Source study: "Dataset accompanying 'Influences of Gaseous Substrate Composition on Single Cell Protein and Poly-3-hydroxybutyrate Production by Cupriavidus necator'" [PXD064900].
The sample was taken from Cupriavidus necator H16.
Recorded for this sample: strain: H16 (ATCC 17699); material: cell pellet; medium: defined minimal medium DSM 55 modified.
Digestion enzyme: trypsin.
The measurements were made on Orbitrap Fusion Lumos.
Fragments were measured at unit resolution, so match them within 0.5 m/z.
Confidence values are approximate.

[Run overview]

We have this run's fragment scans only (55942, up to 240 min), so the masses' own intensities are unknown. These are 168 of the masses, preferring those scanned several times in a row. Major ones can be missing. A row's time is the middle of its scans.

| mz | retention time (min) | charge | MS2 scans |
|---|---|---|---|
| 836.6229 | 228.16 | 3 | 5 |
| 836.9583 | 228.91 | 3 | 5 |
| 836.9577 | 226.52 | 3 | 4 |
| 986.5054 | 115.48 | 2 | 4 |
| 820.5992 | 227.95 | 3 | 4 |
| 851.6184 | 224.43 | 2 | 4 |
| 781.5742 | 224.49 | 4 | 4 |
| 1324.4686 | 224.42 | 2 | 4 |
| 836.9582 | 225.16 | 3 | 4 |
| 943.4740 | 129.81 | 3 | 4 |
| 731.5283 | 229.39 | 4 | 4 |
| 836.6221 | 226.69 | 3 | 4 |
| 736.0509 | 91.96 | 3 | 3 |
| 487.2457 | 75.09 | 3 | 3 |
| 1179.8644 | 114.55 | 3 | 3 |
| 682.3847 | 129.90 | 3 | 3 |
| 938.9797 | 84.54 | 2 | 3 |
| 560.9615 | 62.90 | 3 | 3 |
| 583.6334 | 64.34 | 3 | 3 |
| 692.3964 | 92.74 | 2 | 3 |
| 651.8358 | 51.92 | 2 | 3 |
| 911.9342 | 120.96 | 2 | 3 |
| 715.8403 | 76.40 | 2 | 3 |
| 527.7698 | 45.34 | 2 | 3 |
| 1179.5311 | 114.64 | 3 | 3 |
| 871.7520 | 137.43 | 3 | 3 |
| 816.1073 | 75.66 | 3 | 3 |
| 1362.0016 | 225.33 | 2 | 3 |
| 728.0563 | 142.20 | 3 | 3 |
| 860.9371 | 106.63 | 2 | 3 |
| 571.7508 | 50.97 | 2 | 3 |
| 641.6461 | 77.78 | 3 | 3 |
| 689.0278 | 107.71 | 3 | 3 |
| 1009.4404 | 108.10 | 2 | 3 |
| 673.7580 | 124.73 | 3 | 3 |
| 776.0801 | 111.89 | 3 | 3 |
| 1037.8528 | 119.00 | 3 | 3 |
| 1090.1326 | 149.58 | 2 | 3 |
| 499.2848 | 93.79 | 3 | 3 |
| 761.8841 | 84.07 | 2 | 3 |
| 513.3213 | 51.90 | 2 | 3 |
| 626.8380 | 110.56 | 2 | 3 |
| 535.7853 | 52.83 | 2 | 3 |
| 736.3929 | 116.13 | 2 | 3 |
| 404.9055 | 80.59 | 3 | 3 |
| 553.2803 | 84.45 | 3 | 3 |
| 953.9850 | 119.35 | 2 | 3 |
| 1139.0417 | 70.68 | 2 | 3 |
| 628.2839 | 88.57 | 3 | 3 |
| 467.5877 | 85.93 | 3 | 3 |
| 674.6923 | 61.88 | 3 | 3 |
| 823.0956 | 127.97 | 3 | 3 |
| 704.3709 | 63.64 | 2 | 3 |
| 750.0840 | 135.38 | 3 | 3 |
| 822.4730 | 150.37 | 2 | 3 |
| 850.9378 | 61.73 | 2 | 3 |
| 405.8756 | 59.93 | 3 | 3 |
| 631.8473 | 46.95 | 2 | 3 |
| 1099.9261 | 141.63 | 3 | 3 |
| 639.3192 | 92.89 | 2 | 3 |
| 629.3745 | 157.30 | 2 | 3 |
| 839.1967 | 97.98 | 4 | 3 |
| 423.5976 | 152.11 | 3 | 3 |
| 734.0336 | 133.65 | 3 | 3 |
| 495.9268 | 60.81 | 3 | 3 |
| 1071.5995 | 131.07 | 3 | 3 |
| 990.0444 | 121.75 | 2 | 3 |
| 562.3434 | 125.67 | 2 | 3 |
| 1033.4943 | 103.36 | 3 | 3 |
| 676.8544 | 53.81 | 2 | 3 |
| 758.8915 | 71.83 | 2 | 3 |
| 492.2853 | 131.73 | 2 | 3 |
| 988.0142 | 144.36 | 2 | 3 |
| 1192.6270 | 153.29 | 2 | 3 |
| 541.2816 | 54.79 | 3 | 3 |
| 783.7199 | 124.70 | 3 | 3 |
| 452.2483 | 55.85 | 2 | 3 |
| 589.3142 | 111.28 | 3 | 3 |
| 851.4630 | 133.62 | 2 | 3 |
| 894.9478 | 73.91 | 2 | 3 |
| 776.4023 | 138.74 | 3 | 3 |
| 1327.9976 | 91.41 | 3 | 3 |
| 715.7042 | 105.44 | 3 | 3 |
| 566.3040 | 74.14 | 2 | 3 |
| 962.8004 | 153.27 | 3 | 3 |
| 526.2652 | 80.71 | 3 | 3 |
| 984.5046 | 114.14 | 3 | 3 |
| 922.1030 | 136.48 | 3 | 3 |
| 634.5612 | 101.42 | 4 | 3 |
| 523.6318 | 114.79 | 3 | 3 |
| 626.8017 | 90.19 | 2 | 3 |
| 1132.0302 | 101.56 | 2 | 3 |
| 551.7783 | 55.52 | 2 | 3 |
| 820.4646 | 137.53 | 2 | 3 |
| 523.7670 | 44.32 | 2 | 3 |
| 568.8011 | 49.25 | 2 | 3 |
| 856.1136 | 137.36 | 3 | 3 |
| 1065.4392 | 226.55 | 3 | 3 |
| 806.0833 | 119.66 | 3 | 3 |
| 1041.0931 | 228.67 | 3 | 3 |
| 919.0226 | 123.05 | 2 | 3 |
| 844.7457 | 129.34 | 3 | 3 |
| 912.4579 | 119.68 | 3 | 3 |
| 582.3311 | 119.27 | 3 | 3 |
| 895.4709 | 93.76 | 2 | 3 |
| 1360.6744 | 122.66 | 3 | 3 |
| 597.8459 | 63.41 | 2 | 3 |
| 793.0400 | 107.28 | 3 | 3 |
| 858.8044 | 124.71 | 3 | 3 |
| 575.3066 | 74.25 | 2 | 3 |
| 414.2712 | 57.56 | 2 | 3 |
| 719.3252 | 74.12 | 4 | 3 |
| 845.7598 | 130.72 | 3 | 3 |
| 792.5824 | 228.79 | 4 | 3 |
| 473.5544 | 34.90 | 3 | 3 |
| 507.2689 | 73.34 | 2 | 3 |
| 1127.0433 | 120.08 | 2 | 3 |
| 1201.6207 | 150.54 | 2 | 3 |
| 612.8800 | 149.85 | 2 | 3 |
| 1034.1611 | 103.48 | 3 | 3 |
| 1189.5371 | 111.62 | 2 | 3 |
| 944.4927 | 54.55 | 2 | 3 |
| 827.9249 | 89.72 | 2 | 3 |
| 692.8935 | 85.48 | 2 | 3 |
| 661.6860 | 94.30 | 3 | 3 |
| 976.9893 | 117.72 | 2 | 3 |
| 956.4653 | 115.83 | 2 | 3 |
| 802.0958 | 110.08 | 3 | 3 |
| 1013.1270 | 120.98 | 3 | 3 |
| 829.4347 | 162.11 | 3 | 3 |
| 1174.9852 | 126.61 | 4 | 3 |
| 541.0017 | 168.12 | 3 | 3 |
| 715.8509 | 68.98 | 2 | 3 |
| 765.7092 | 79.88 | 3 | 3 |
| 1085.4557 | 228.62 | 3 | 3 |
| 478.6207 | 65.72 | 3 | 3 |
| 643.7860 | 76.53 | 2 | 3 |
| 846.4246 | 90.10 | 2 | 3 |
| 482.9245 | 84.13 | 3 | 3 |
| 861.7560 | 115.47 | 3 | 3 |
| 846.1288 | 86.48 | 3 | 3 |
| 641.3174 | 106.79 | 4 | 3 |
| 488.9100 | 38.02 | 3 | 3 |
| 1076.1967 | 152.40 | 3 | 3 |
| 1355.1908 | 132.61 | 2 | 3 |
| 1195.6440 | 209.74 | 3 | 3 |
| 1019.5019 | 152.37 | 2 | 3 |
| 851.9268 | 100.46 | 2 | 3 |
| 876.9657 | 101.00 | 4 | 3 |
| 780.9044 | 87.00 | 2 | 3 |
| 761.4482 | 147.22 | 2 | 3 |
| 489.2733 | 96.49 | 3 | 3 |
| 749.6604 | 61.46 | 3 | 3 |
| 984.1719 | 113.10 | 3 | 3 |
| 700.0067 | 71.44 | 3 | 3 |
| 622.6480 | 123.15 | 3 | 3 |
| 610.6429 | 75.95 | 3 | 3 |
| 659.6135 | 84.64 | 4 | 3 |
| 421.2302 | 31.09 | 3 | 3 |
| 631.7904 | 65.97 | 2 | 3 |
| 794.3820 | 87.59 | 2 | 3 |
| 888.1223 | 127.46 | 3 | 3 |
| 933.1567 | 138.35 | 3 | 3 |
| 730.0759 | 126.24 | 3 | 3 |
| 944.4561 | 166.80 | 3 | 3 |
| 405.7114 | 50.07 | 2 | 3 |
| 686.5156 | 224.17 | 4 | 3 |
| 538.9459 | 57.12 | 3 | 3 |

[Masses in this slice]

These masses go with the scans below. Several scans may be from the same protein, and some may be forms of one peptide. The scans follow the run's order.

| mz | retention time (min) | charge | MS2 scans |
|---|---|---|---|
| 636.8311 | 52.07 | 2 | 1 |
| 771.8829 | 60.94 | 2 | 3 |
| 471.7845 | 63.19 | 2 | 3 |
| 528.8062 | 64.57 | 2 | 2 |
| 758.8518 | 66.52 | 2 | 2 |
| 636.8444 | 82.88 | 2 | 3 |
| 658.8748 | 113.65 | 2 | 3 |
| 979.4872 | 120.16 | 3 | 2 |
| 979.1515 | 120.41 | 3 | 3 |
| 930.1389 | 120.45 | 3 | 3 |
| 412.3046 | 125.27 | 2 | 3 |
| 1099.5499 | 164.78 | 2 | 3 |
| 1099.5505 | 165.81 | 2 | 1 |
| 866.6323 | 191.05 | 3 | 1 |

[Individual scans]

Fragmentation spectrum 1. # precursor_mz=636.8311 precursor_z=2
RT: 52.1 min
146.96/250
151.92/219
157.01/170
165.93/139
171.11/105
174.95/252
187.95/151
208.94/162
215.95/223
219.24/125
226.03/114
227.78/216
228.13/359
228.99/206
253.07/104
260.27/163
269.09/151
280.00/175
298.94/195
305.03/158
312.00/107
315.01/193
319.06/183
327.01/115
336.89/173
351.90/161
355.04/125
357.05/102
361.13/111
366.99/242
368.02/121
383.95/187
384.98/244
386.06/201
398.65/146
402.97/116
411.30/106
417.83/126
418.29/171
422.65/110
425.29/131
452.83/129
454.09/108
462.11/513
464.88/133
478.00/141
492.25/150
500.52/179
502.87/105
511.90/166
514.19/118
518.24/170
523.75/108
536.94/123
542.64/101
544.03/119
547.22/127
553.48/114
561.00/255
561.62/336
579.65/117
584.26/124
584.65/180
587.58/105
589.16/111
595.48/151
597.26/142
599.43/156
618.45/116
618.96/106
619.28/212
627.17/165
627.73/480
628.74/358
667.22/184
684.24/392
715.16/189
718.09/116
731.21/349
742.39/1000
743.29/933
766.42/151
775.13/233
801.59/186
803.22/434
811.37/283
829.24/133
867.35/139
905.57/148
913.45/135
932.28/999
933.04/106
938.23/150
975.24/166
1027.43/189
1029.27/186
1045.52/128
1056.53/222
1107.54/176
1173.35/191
Peak identities:
ion	m/z
y1 +R	174.95
y4 +GET	462.11
y5 +V	561.00
y7 +NQ	803.22
y8 +E	932.28
y9 +L	1045.52
y11 +GA	1173.35
b3 +VGA	228.13
b6 +LEN	584.26
b8 +QV	811.37
b2 or y1-H2O	157.01
precursor-H2O++	627.73
Candidate: VGALENQVGETR (99%)
Source protein: Fused uroporphyrinogen-III synthase HemD/membrane protein HemX (hemXD, Q0K7M6)

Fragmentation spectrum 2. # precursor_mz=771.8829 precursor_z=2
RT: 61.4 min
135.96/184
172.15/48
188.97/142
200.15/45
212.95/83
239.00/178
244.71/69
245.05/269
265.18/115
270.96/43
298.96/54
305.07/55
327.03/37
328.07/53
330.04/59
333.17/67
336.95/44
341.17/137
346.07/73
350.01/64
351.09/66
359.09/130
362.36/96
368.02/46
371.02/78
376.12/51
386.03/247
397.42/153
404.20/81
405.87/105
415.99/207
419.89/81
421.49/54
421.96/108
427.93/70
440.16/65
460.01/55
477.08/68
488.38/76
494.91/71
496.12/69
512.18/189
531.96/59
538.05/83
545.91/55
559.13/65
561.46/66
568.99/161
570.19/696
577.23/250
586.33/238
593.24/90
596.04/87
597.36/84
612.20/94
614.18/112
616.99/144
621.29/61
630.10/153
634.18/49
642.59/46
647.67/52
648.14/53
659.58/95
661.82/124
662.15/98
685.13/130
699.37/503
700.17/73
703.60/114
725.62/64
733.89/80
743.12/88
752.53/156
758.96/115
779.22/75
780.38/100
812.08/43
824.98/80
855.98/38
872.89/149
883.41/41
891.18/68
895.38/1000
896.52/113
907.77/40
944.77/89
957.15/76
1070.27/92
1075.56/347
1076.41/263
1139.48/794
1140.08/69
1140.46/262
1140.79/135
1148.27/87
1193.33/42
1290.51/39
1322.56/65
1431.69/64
Peak identities:
ion	m/z
y6	586.33
y7 +L	699.37
y9 +PV	895.38
y11 +PM(ox)	1139.48
y11++	570.19
b2 +TS	188.97
b4 +SG	333.17
b5 +A	404.20
b7 +PM(ox)	648.14
y5-NH3	512.18
y8-H2O	780.38
b5-H2O	386.03
b7-H2O	630.10
a4	305.07
a5	376.12
y7 iso1	700.17
y9 iso1	896.52
Candidate: TSSGAPM(ox)PVLGPAGER (90%)
Source protein: Hydroxyacylglutathione hydrolase (gloB2, Q0K8W8)

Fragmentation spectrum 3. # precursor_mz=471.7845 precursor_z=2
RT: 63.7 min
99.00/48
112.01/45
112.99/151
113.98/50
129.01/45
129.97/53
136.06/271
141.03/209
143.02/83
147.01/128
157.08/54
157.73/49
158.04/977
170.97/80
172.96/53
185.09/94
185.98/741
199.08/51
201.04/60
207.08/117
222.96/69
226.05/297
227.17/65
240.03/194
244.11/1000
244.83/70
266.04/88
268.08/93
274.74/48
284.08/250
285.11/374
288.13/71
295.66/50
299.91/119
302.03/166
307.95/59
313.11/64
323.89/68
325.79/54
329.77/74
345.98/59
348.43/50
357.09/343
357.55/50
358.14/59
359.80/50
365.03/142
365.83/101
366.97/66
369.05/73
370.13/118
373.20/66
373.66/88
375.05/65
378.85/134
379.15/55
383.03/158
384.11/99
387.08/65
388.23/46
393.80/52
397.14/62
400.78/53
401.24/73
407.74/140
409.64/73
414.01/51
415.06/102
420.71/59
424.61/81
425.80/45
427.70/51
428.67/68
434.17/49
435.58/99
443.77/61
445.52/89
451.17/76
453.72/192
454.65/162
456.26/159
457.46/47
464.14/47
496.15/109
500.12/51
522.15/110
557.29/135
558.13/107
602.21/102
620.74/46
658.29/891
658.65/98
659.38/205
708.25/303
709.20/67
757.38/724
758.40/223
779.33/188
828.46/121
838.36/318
Peak identities:
ion	m/z
y1 +K	147.01
y2 +P	244.11
y3 +L	357.09
y4 +V	456.26
y5 +T	557.29
y6 +T	658.29
y7 +V	757.38
y8 +A	828.46
b2 +NA	185.98
b3 +V	285.11
y1-H2O	129.01
y1-NH3	129.97
y2-H2O	226.05
b3-NH3	268.08
b4-NH3	369.05
b8-NH3	779.33
a2	158.04
y7 iso1	758.40
Candidate: NAVTTVLPK (99%)
Source protein: Sec translocon accessory complex subunit YajC (yajC, Q0K732)

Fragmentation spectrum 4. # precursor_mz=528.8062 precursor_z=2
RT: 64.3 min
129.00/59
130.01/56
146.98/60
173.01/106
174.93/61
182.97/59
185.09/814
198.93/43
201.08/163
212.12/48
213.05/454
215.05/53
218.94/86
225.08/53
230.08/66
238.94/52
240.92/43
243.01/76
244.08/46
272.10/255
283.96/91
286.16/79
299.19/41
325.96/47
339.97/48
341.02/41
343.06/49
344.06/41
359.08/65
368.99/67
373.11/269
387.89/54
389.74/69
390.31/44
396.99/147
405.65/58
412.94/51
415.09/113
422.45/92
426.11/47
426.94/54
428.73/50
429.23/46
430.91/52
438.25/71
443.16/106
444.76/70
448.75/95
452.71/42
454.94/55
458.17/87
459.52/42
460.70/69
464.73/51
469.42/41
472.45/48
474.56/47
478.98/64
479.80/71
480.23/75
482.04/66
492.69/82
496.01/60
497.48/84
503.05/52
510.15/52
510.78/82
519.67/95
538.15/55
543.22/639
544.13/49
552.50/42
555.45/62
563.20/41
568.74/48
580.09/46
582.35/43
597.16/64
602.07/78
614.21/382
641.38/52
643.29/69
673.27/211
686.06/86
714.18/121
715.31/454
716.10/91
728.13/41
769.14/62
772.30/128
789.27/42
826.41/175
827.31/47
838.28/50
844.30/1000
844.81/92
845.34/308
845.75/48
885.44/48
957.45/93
Peak identities:
ion	m/z
y1 +R	174.93
y2 +P	272.10
y3 +T	373.11
y5 +GL	543.22
y6 +A	614.21
y7 +T	715.31
y8 +E	844.30
y9 +L	957.45
b2 +VL	213.05
b4 +ET	443.16
y8-H2O	826.41
a2	185.09
a4	415.09
precursor-H2O++	519.67
y5 iso1	544.13
Candidate: VLETAGLTPR (99%)
Source protein: Phosphoglycolate phosphatase, chromosomal (cbbZC, P40852)

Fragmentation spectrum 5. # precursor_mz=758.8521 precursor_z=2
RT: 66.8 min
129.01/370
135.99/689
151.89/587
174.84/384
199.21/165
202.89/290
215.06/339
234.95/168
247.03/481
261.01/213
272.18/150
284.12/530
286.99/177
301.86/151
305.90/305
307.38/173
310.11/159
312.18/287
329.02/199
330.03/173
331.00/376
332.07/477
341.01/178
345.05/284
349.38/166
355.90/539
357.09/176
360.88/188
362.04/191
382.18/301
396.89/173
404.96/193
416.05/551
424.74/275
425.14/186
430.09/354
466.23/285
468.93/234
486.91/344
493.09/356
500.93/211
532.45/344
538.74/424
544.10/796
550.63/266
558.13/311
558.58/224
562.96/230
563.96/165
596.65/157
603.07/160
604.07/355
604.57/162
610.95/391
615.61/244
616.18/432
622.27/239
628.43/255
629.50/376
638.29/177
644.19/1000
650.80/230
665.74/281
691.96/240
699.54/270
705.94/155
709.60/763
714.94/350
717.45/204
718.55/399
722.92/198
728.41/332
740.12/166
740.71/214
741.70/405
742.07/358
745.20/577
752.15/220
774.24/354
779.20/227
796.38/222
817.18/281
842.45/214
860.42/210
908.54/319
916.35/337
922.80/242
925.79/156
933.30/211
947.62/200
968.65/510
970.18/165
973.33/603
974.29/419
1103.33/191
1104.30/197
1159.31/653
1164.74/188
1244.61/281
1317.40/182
Peak identities:
ion	m/z
y1 +R	174.84
y5	644.19
y6 +T	745.20
y8 +LD	973.33
y10 +GE	1159.31
b5	544.10
b9	970.18
a2	215.06
y8 iso1	974.29
Candidate: ELDGELDTPPM(ox)QR (99%)
Source protein: FAD assembly factor SdhE (H16_A2628, Q0K8G1)

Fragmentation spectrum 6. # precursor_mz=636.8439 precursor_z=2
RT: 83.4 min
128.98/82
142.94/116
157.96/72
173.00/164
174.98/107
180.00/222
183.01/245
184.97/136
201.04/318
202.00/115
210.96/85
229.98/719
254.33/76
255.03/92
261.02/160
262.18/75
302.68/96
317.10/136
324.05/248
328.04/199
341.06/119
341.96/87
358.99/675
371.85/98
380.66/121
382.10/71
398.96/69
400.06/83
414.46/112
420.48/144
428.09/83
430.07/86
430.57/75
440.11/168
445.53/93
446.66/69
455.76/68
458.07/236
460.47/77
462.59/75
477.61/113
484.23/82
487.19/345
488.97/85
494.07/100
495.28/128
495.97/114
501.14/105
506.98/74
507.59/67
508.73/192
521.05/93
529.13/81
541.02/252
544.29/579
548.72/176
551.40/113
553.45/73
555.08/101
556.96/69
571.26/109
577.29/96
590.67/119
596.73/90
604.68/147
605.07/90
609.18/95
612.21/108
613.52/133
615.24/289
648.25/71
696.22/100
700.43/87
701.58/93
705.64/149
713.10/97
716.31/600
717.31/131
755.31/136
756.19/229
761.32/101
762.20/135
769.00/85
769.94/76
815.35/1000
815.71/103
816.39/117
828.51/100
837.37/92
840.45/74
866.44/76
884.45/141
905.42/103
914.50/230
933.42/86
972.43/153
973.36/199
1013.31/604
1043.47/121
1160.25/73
Peak identities:
ion	m/z
y3 +LGK	317.10
y5 +GI	487.19
y6 +G	544.29
y7 +A	615.24
y8 +T	716.31
y9 +V	815.35
y10 +V	914.50
y11 +E	1043.47
b2 +ND	229.98
b3 +E	358.99
b4 +V	458.07
y1-H2O	128.98
b3-H2O	341.06
b4-H2O	440.11
a5	529.13
a4 or y4	430.07
y8 iso1	717.31
Candidate: NDEVVTAGGILGK (99%)
Source protein: Sec translocon accessory complex subunit YajC (yajC, Q0K732)

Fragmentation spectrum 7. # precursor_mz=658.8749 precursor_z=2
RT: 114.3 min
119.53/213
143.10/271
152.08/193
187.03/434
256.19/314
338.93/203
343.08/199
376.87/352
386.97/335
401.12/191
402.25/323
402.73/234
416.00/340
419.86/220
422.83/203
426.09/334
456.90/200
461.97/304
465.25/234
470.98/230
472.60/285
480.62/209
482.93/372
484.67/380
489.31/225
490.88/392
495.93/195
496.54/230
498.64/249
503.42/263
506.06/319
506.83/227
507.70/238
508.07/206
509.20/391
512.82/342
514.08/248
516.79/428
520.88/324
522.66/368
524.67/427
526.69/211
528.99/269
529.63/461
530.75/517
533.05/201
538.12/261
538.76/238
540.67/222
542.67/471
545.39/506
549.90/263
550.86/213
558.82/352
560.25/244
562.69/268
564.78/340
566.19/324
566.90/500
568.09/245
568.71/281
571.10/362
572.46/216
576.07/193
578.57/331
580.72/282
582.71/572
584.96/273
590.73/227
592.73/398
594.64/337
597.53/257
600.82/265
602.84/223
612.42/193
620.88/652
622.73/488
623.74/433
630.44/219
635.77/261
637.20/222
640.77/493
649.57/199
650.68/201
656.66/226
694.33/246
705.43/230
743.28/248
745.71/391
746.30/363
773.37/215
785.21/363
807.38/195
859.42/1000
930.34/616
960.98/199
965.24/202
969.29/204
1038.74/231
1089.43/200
Peak identities:
ion	m/z
y3 +LIR	401.12
y6 +TED	746.30
y7 +L	859.42
y8 +A	930.34
b4	386.97
b6 +AL	571.10
Candidate: TATLALTEDLIR (90%)
Source protein: Succinyl-diaminopimelate desuccinylase (dapE, Q0KA02)

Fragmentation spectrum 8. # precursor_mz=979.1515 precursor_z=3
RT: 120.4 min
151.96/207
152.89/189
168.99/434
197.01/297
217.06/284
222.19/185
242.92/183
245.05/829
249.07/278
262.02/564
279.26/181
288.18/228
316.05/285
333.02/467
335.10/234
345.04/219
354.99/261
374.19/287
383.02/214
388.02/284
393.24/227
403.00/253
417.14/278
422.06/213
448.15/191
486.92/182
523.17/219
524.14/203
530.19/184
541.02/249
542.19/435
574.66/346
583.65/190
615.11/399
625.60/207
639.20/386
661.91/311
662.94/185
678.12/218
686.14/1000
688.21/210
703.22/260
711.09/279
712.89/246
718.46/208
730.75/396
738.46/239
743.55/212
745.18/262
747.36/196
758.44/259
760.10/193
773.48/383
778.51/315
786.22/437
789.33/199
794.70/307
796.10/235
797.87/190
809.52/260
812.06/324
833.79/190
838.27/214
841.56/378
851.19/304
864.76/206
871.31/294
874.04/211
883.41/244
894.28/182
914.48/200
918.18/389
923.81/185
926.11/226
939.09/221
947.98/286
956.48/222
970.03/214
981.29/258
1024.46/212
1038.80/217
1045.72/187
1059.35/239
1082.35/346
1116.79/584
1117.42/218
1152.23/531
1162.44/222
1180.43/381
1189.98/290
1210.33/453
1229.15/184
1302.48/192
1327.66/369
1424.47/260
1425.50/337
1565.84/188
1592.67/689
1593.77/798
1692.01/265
Peak identities:
ion	m/z
y3 +KVK	374.19
y7	718.46
y8++ +D	417.14
y11 +VFT	1180.43
y12 +F	1327.66
y13 +P	1424.47
y15 +PA	1592.67
y16 +V	1692.01
y21++	1116.79
y21+++	745.18
y23+++ +EA	812.06
y25++ +VA	1302.48
b2 +M(ox)N	262.02
b3 +A	333.02
b7	703.22
y11-H2O	1162.44
b6-NH3	615.11
b15-H2O++	747.36
a9	871.31
y4++ or b2-NH3	245.05
b3-NH3 or y6++	316.05
y13++ or y20+++	712.89
y15 iso1	1593.77
Candidate: M(ox)NAVAEAPVTEDVPAPFVFTDSAADKVK (99%)
Source protein: Putative iron-sulfur cluster insertion protein ErpA (erpA, Q0KED6)

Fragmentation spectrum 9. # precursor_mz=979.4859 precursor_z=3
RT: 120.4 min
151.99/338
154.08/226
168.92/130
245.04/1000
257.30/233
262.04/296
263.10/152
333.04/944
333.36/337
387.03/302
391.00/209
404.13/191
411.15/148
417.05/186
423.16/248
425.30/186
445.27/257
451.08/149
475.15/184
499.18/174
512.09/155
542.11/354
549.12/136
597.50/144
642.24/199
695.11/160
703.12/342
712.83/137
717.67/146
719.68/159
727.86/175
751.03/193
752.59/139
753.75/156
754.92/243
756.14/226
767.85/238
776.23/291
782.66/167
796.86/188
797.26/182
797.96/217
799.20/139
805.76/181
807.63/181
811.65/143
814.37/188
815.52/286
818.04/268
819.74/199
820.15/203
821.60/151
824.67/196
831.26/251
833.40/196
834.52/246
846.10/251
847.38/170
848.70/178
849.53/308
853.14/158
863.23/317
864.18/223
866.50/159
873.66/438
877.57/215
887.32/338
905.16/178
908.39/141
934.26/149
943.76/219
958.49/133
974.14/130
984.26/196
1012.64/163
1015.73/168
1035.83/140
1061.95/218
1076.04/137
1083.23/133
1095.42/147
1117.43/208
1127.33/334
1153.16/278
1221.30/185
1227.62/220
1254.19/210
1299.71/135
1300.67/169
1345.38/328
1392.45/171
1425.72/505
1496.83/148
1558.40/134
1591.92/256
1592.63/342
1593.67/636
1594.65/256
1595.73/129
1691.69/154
Peak identities: nothing assigned
Candidate: unassigned

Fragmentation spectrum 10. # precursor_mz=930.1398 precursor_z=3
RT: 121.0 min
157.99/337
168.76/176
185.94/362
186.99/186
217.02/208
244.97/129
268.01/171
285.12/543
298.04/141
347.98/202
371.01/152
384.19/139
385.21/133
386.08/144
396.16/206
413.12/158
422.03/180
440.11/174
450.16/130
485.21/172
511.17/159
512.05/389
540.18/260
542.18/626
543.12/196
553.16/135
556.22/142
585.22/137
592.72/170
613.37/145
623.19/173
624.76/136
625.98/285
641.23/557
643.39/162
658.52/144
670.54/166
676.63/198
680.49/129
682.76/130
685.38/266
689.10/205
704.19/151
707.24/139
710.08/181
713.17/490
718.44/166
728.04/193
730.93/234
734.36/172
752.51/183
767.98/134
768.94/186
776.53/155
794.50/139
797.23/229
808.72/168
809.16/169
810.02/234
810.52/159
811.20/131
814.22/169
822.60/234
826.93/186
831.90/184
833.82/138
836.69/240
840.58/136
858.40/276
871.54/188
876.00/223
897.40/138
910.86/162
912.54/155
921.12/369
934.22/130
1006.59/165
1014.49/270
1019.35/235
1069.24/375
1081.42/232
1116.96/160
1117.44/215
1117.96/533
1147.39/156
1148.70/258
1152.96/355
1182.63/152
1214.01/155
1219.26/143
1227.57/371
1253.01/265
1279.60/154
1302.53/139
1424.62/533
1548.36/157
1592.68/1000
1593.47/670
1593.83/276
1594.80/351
Against scan 8, this peptide measures about 147.04 Da lighter. The peaks in common include scan 8's y7, y13, y15 and y25++. Shifted by that mass: that scan's b3 to 185.94 (b2 here), b7 to 556.22 (b6 here).
Peak identities:
ion	m/z
y7	718.44
y9 +TD	934.22
y10 +F	1081.42
y13 +PFV	1424.62
y13++	713.17
y15 +PA	1592.68
y15++	797.23
y19++	1019.35
y21++ +PV	1117.44
y22++ +A	1152.96
y24++ +AE	1253.01
y25++ +V	1302.53
b2 +NA	185.94
b3 +V	285.12
b5 +AE	485.21
b6 +A	556.22
b14++	682.76
y5-H2O	542.18
b3-NH3	268.01
b8-H2O	734.36
a2	157.99
y5-H2O iso1	543.12
Candidate: NAVAEAPVTEDVPAPFVFTDSAADKVK (90%)
Source protein: Putative iron-sulfur cluster insertion protein ErpA (erpA, Q0KED6)

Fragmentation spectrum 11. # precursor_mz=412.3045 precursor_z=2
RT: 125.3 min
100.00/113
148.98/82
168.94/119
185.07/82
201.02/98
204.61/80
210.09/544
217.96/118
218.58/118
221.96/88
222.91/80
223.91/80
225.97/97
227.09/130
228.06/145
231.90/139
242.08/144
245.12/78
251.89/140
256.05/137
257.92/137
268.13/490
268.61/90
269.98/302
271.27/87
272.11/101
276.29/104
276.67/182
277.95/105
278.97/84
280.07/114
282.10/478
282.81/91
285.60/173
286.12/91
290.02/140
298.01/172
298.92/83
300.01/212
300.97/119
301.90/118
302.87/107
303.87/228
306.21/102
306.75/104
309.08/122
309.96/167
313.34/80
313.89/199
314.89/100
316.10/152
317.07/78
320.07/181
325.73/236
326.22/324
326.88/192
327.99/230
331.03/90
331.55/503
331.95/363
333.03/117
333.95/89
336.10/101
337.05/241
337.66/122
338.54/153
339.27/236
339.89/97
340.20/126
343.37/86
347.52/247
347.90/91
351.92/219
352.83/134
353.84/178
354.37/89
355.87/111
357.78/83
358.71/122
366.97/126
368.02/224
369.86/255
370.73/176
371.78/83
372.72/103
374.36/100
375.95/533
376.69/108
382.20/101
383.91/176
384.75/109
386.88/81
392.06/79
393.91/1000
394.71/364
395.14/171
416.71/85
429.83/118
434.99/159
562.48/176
Peak identities: nothing assigned
Candidate: none found

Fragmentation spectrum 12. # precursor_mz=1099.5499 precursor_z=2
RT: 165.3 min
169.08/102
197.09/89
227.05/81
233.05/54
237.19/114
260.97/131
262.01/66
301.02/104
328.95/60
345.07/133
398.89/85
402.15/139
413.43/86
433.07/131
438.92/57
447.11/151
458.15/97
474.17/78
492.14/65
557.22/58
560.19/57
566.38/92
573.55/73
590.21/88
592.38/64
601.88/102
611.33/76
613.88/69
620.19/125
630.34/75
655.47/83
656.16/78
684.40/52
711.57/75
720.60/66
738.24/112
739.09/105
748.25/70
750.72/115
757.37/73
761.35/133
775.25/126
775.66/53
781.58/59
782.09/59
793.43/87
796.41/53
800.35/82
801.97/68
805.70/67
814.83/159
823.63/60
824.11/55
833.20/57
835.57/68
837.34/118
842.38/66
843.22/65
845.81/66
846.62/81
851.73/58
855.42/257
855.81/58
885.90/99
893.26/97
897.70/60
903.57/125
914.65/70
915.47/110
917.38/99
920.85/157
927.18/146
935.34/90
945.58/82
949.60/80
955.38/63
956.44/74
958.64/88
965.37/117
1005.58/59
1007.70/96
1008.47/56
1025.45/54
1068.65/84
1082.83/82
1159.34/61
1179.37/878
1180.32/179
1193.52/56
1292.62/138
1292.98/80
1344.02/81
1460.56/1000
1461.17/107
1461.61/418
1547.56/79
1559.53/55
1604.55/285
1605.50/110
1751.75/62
Peak identities:
ion	m/z
y3 +IGR	345.07
y4 +F	492.14
y6 +AG	620.19
y9 +DTV	935.34
y11 +PF	1179.37
y11++	590.21
y12 +L	1292.62
y14 +PA	1460.56
y15 +S	1547.56
y16 +G	1604.55
y17 +F	1751.75
b2 +M(ox)L	260.97
b4 +AD	447.11
b7 +FGS	738.24
y4-H2O	474.17
y9-H2O	917.38
a2	233.05
y11 iso1	1180.32
y16 iso1	1605.50
Candidate: M(ox)LADFGSPALPFDTVAGFIGR (99%)
Source protein: Phosphoglycolate phosphatase, chromosomal (cbbZC, P40852)

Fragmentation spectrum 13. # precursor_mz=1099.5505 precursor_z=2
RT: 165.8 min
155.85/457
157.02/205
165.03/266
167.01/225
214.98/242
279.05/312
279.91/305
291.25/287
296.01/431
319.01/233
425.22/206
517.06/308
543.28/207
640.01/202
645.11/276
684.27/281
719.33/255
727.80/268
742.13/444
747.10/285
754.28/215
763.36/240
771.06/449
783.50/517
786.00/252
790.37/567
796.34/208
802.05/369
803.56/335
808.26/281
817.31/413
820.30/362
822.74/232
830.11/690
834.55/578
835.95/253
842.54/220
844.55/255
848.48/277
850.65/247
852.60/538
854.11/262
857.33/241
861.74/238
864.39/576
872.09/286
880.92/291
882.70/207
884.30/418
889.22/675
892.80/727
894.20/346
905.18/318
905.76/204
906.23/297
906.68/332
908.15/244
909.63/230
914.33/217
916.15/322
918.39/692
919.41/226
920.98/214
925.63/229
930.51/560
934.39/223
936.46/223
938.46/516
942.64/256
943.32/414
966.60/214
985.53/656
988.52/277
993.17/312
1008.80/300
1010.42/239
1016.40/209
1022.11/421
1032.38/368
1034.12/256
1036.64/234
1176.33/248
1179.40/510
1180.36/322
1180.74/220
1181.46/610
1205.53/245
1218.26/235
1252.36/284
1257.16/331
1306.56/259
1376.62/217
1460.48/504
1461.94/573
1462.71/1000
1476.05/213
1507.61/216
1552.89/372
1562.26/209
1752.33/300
Peak identities:
ion	m/z
y7	719.33
y8 +T	820.30
y11 +PFD	1179.40
b8-H2O	817.31
y11 iso1	1180.36
Candidate: M(ox)LADFGSPALPFDTVAGFIGR (90%)
Source protein: Phosphoglycolate phosphatase, chromosomal (cbbZC, P40852)

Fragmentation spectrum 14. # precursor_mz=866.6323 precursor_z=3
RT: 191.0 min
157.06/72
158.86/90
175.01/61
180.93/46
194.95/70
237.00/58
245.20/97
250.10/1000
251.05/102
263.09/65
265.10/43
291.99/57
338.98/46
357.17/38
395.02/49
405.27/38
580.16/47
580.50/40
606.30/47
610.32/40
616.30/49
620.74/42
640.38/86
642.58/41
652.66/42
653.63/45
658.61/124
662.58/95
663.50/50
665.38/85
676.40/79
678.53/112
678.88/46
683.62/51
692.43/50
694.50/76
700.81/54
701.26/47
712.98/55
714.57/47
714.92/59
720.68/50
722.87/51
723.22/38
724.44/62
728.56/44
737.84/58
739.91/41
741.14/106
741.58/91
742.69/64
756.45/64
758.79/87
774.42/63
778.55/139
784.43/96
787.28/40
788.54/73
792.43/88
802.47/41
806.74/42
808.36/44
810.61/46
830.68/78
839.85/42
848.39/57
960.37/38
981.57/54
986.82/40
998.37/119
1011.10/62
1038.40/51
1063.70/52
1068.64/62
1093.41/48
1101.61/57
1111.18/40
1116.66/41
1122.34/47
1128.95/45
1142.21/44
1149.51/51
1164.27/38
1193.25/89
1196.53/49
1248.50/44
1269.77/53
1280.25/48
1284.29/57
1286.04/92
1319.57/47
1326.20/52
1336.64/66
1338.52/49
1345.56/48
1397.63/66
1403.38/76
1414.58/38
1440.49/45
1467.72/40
Peak identities: nothing assigned
Candidate: unidentified

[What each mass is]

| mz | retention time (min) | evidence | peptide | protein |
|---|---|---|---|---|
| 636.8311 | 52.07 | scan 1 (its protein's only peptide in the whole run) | VGALENQVGETR | hemXD (rests on one peptide) |
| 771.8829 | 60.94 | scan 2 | TSSGAPM(ox)PVLGPAGER | gloB2 |
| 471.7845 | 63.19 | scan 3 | NAVTTVLPK | yajC |
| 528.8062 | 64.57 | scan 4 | VLETAGLTPR | cbbZC |
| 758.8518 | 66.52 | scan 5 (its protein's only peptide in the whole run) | ELDGELDTPPM(ox)QR | FAD assembly factor SdhE (Q0K8G1) (rests on one peptide) |
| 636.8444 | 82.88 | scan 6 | NDEVVTAGGILGK | yajC |
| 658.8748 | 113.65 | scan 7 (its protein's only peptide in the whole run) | TATLALTEDLIR | dapE (rests on one peptide) |
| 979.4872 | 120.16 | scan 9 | unassigned | - |
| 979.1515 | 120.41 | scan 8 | M(ox)NAVAEAPVTEDVPAPFVFTDSAADKVK | erpA |
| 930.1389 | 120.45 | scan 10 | NAVAEAPVTEDVPAPFVFTDSAADKVK | erpA |
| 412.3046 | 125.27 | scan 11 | unassigned | - |
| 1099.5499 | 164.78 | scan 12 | M(ox)LADFGSPALPFDTVAGFIGR | cbbZC |
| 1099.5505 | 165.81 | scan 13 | M(ox)LADFGSPALPFDTVAGFIGR | cbbZC |
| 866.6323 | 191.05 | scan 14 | unassigned | - |

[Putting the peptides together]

- Scans 3 and 6: 2 peptides of Sec translocon accessory complex subunit YajC (yajC, Q0K732). These scans cover residues 58-70 and 94-102 of its 108 residues.
- Scans 4, 12 and 13: 2 peptides of Phosphoglycolate phosphatase, chromosomal (cbbZC, P40852). These scans cover residues 33-53 and 62-71 of its 231 residues.
- Scans 8 and 10: 2 peptides of Putative iron-sulfur cluster insertion protein ErpA (erpA, Q0KED6). These scans cover residues 1-28 of its 122 residues.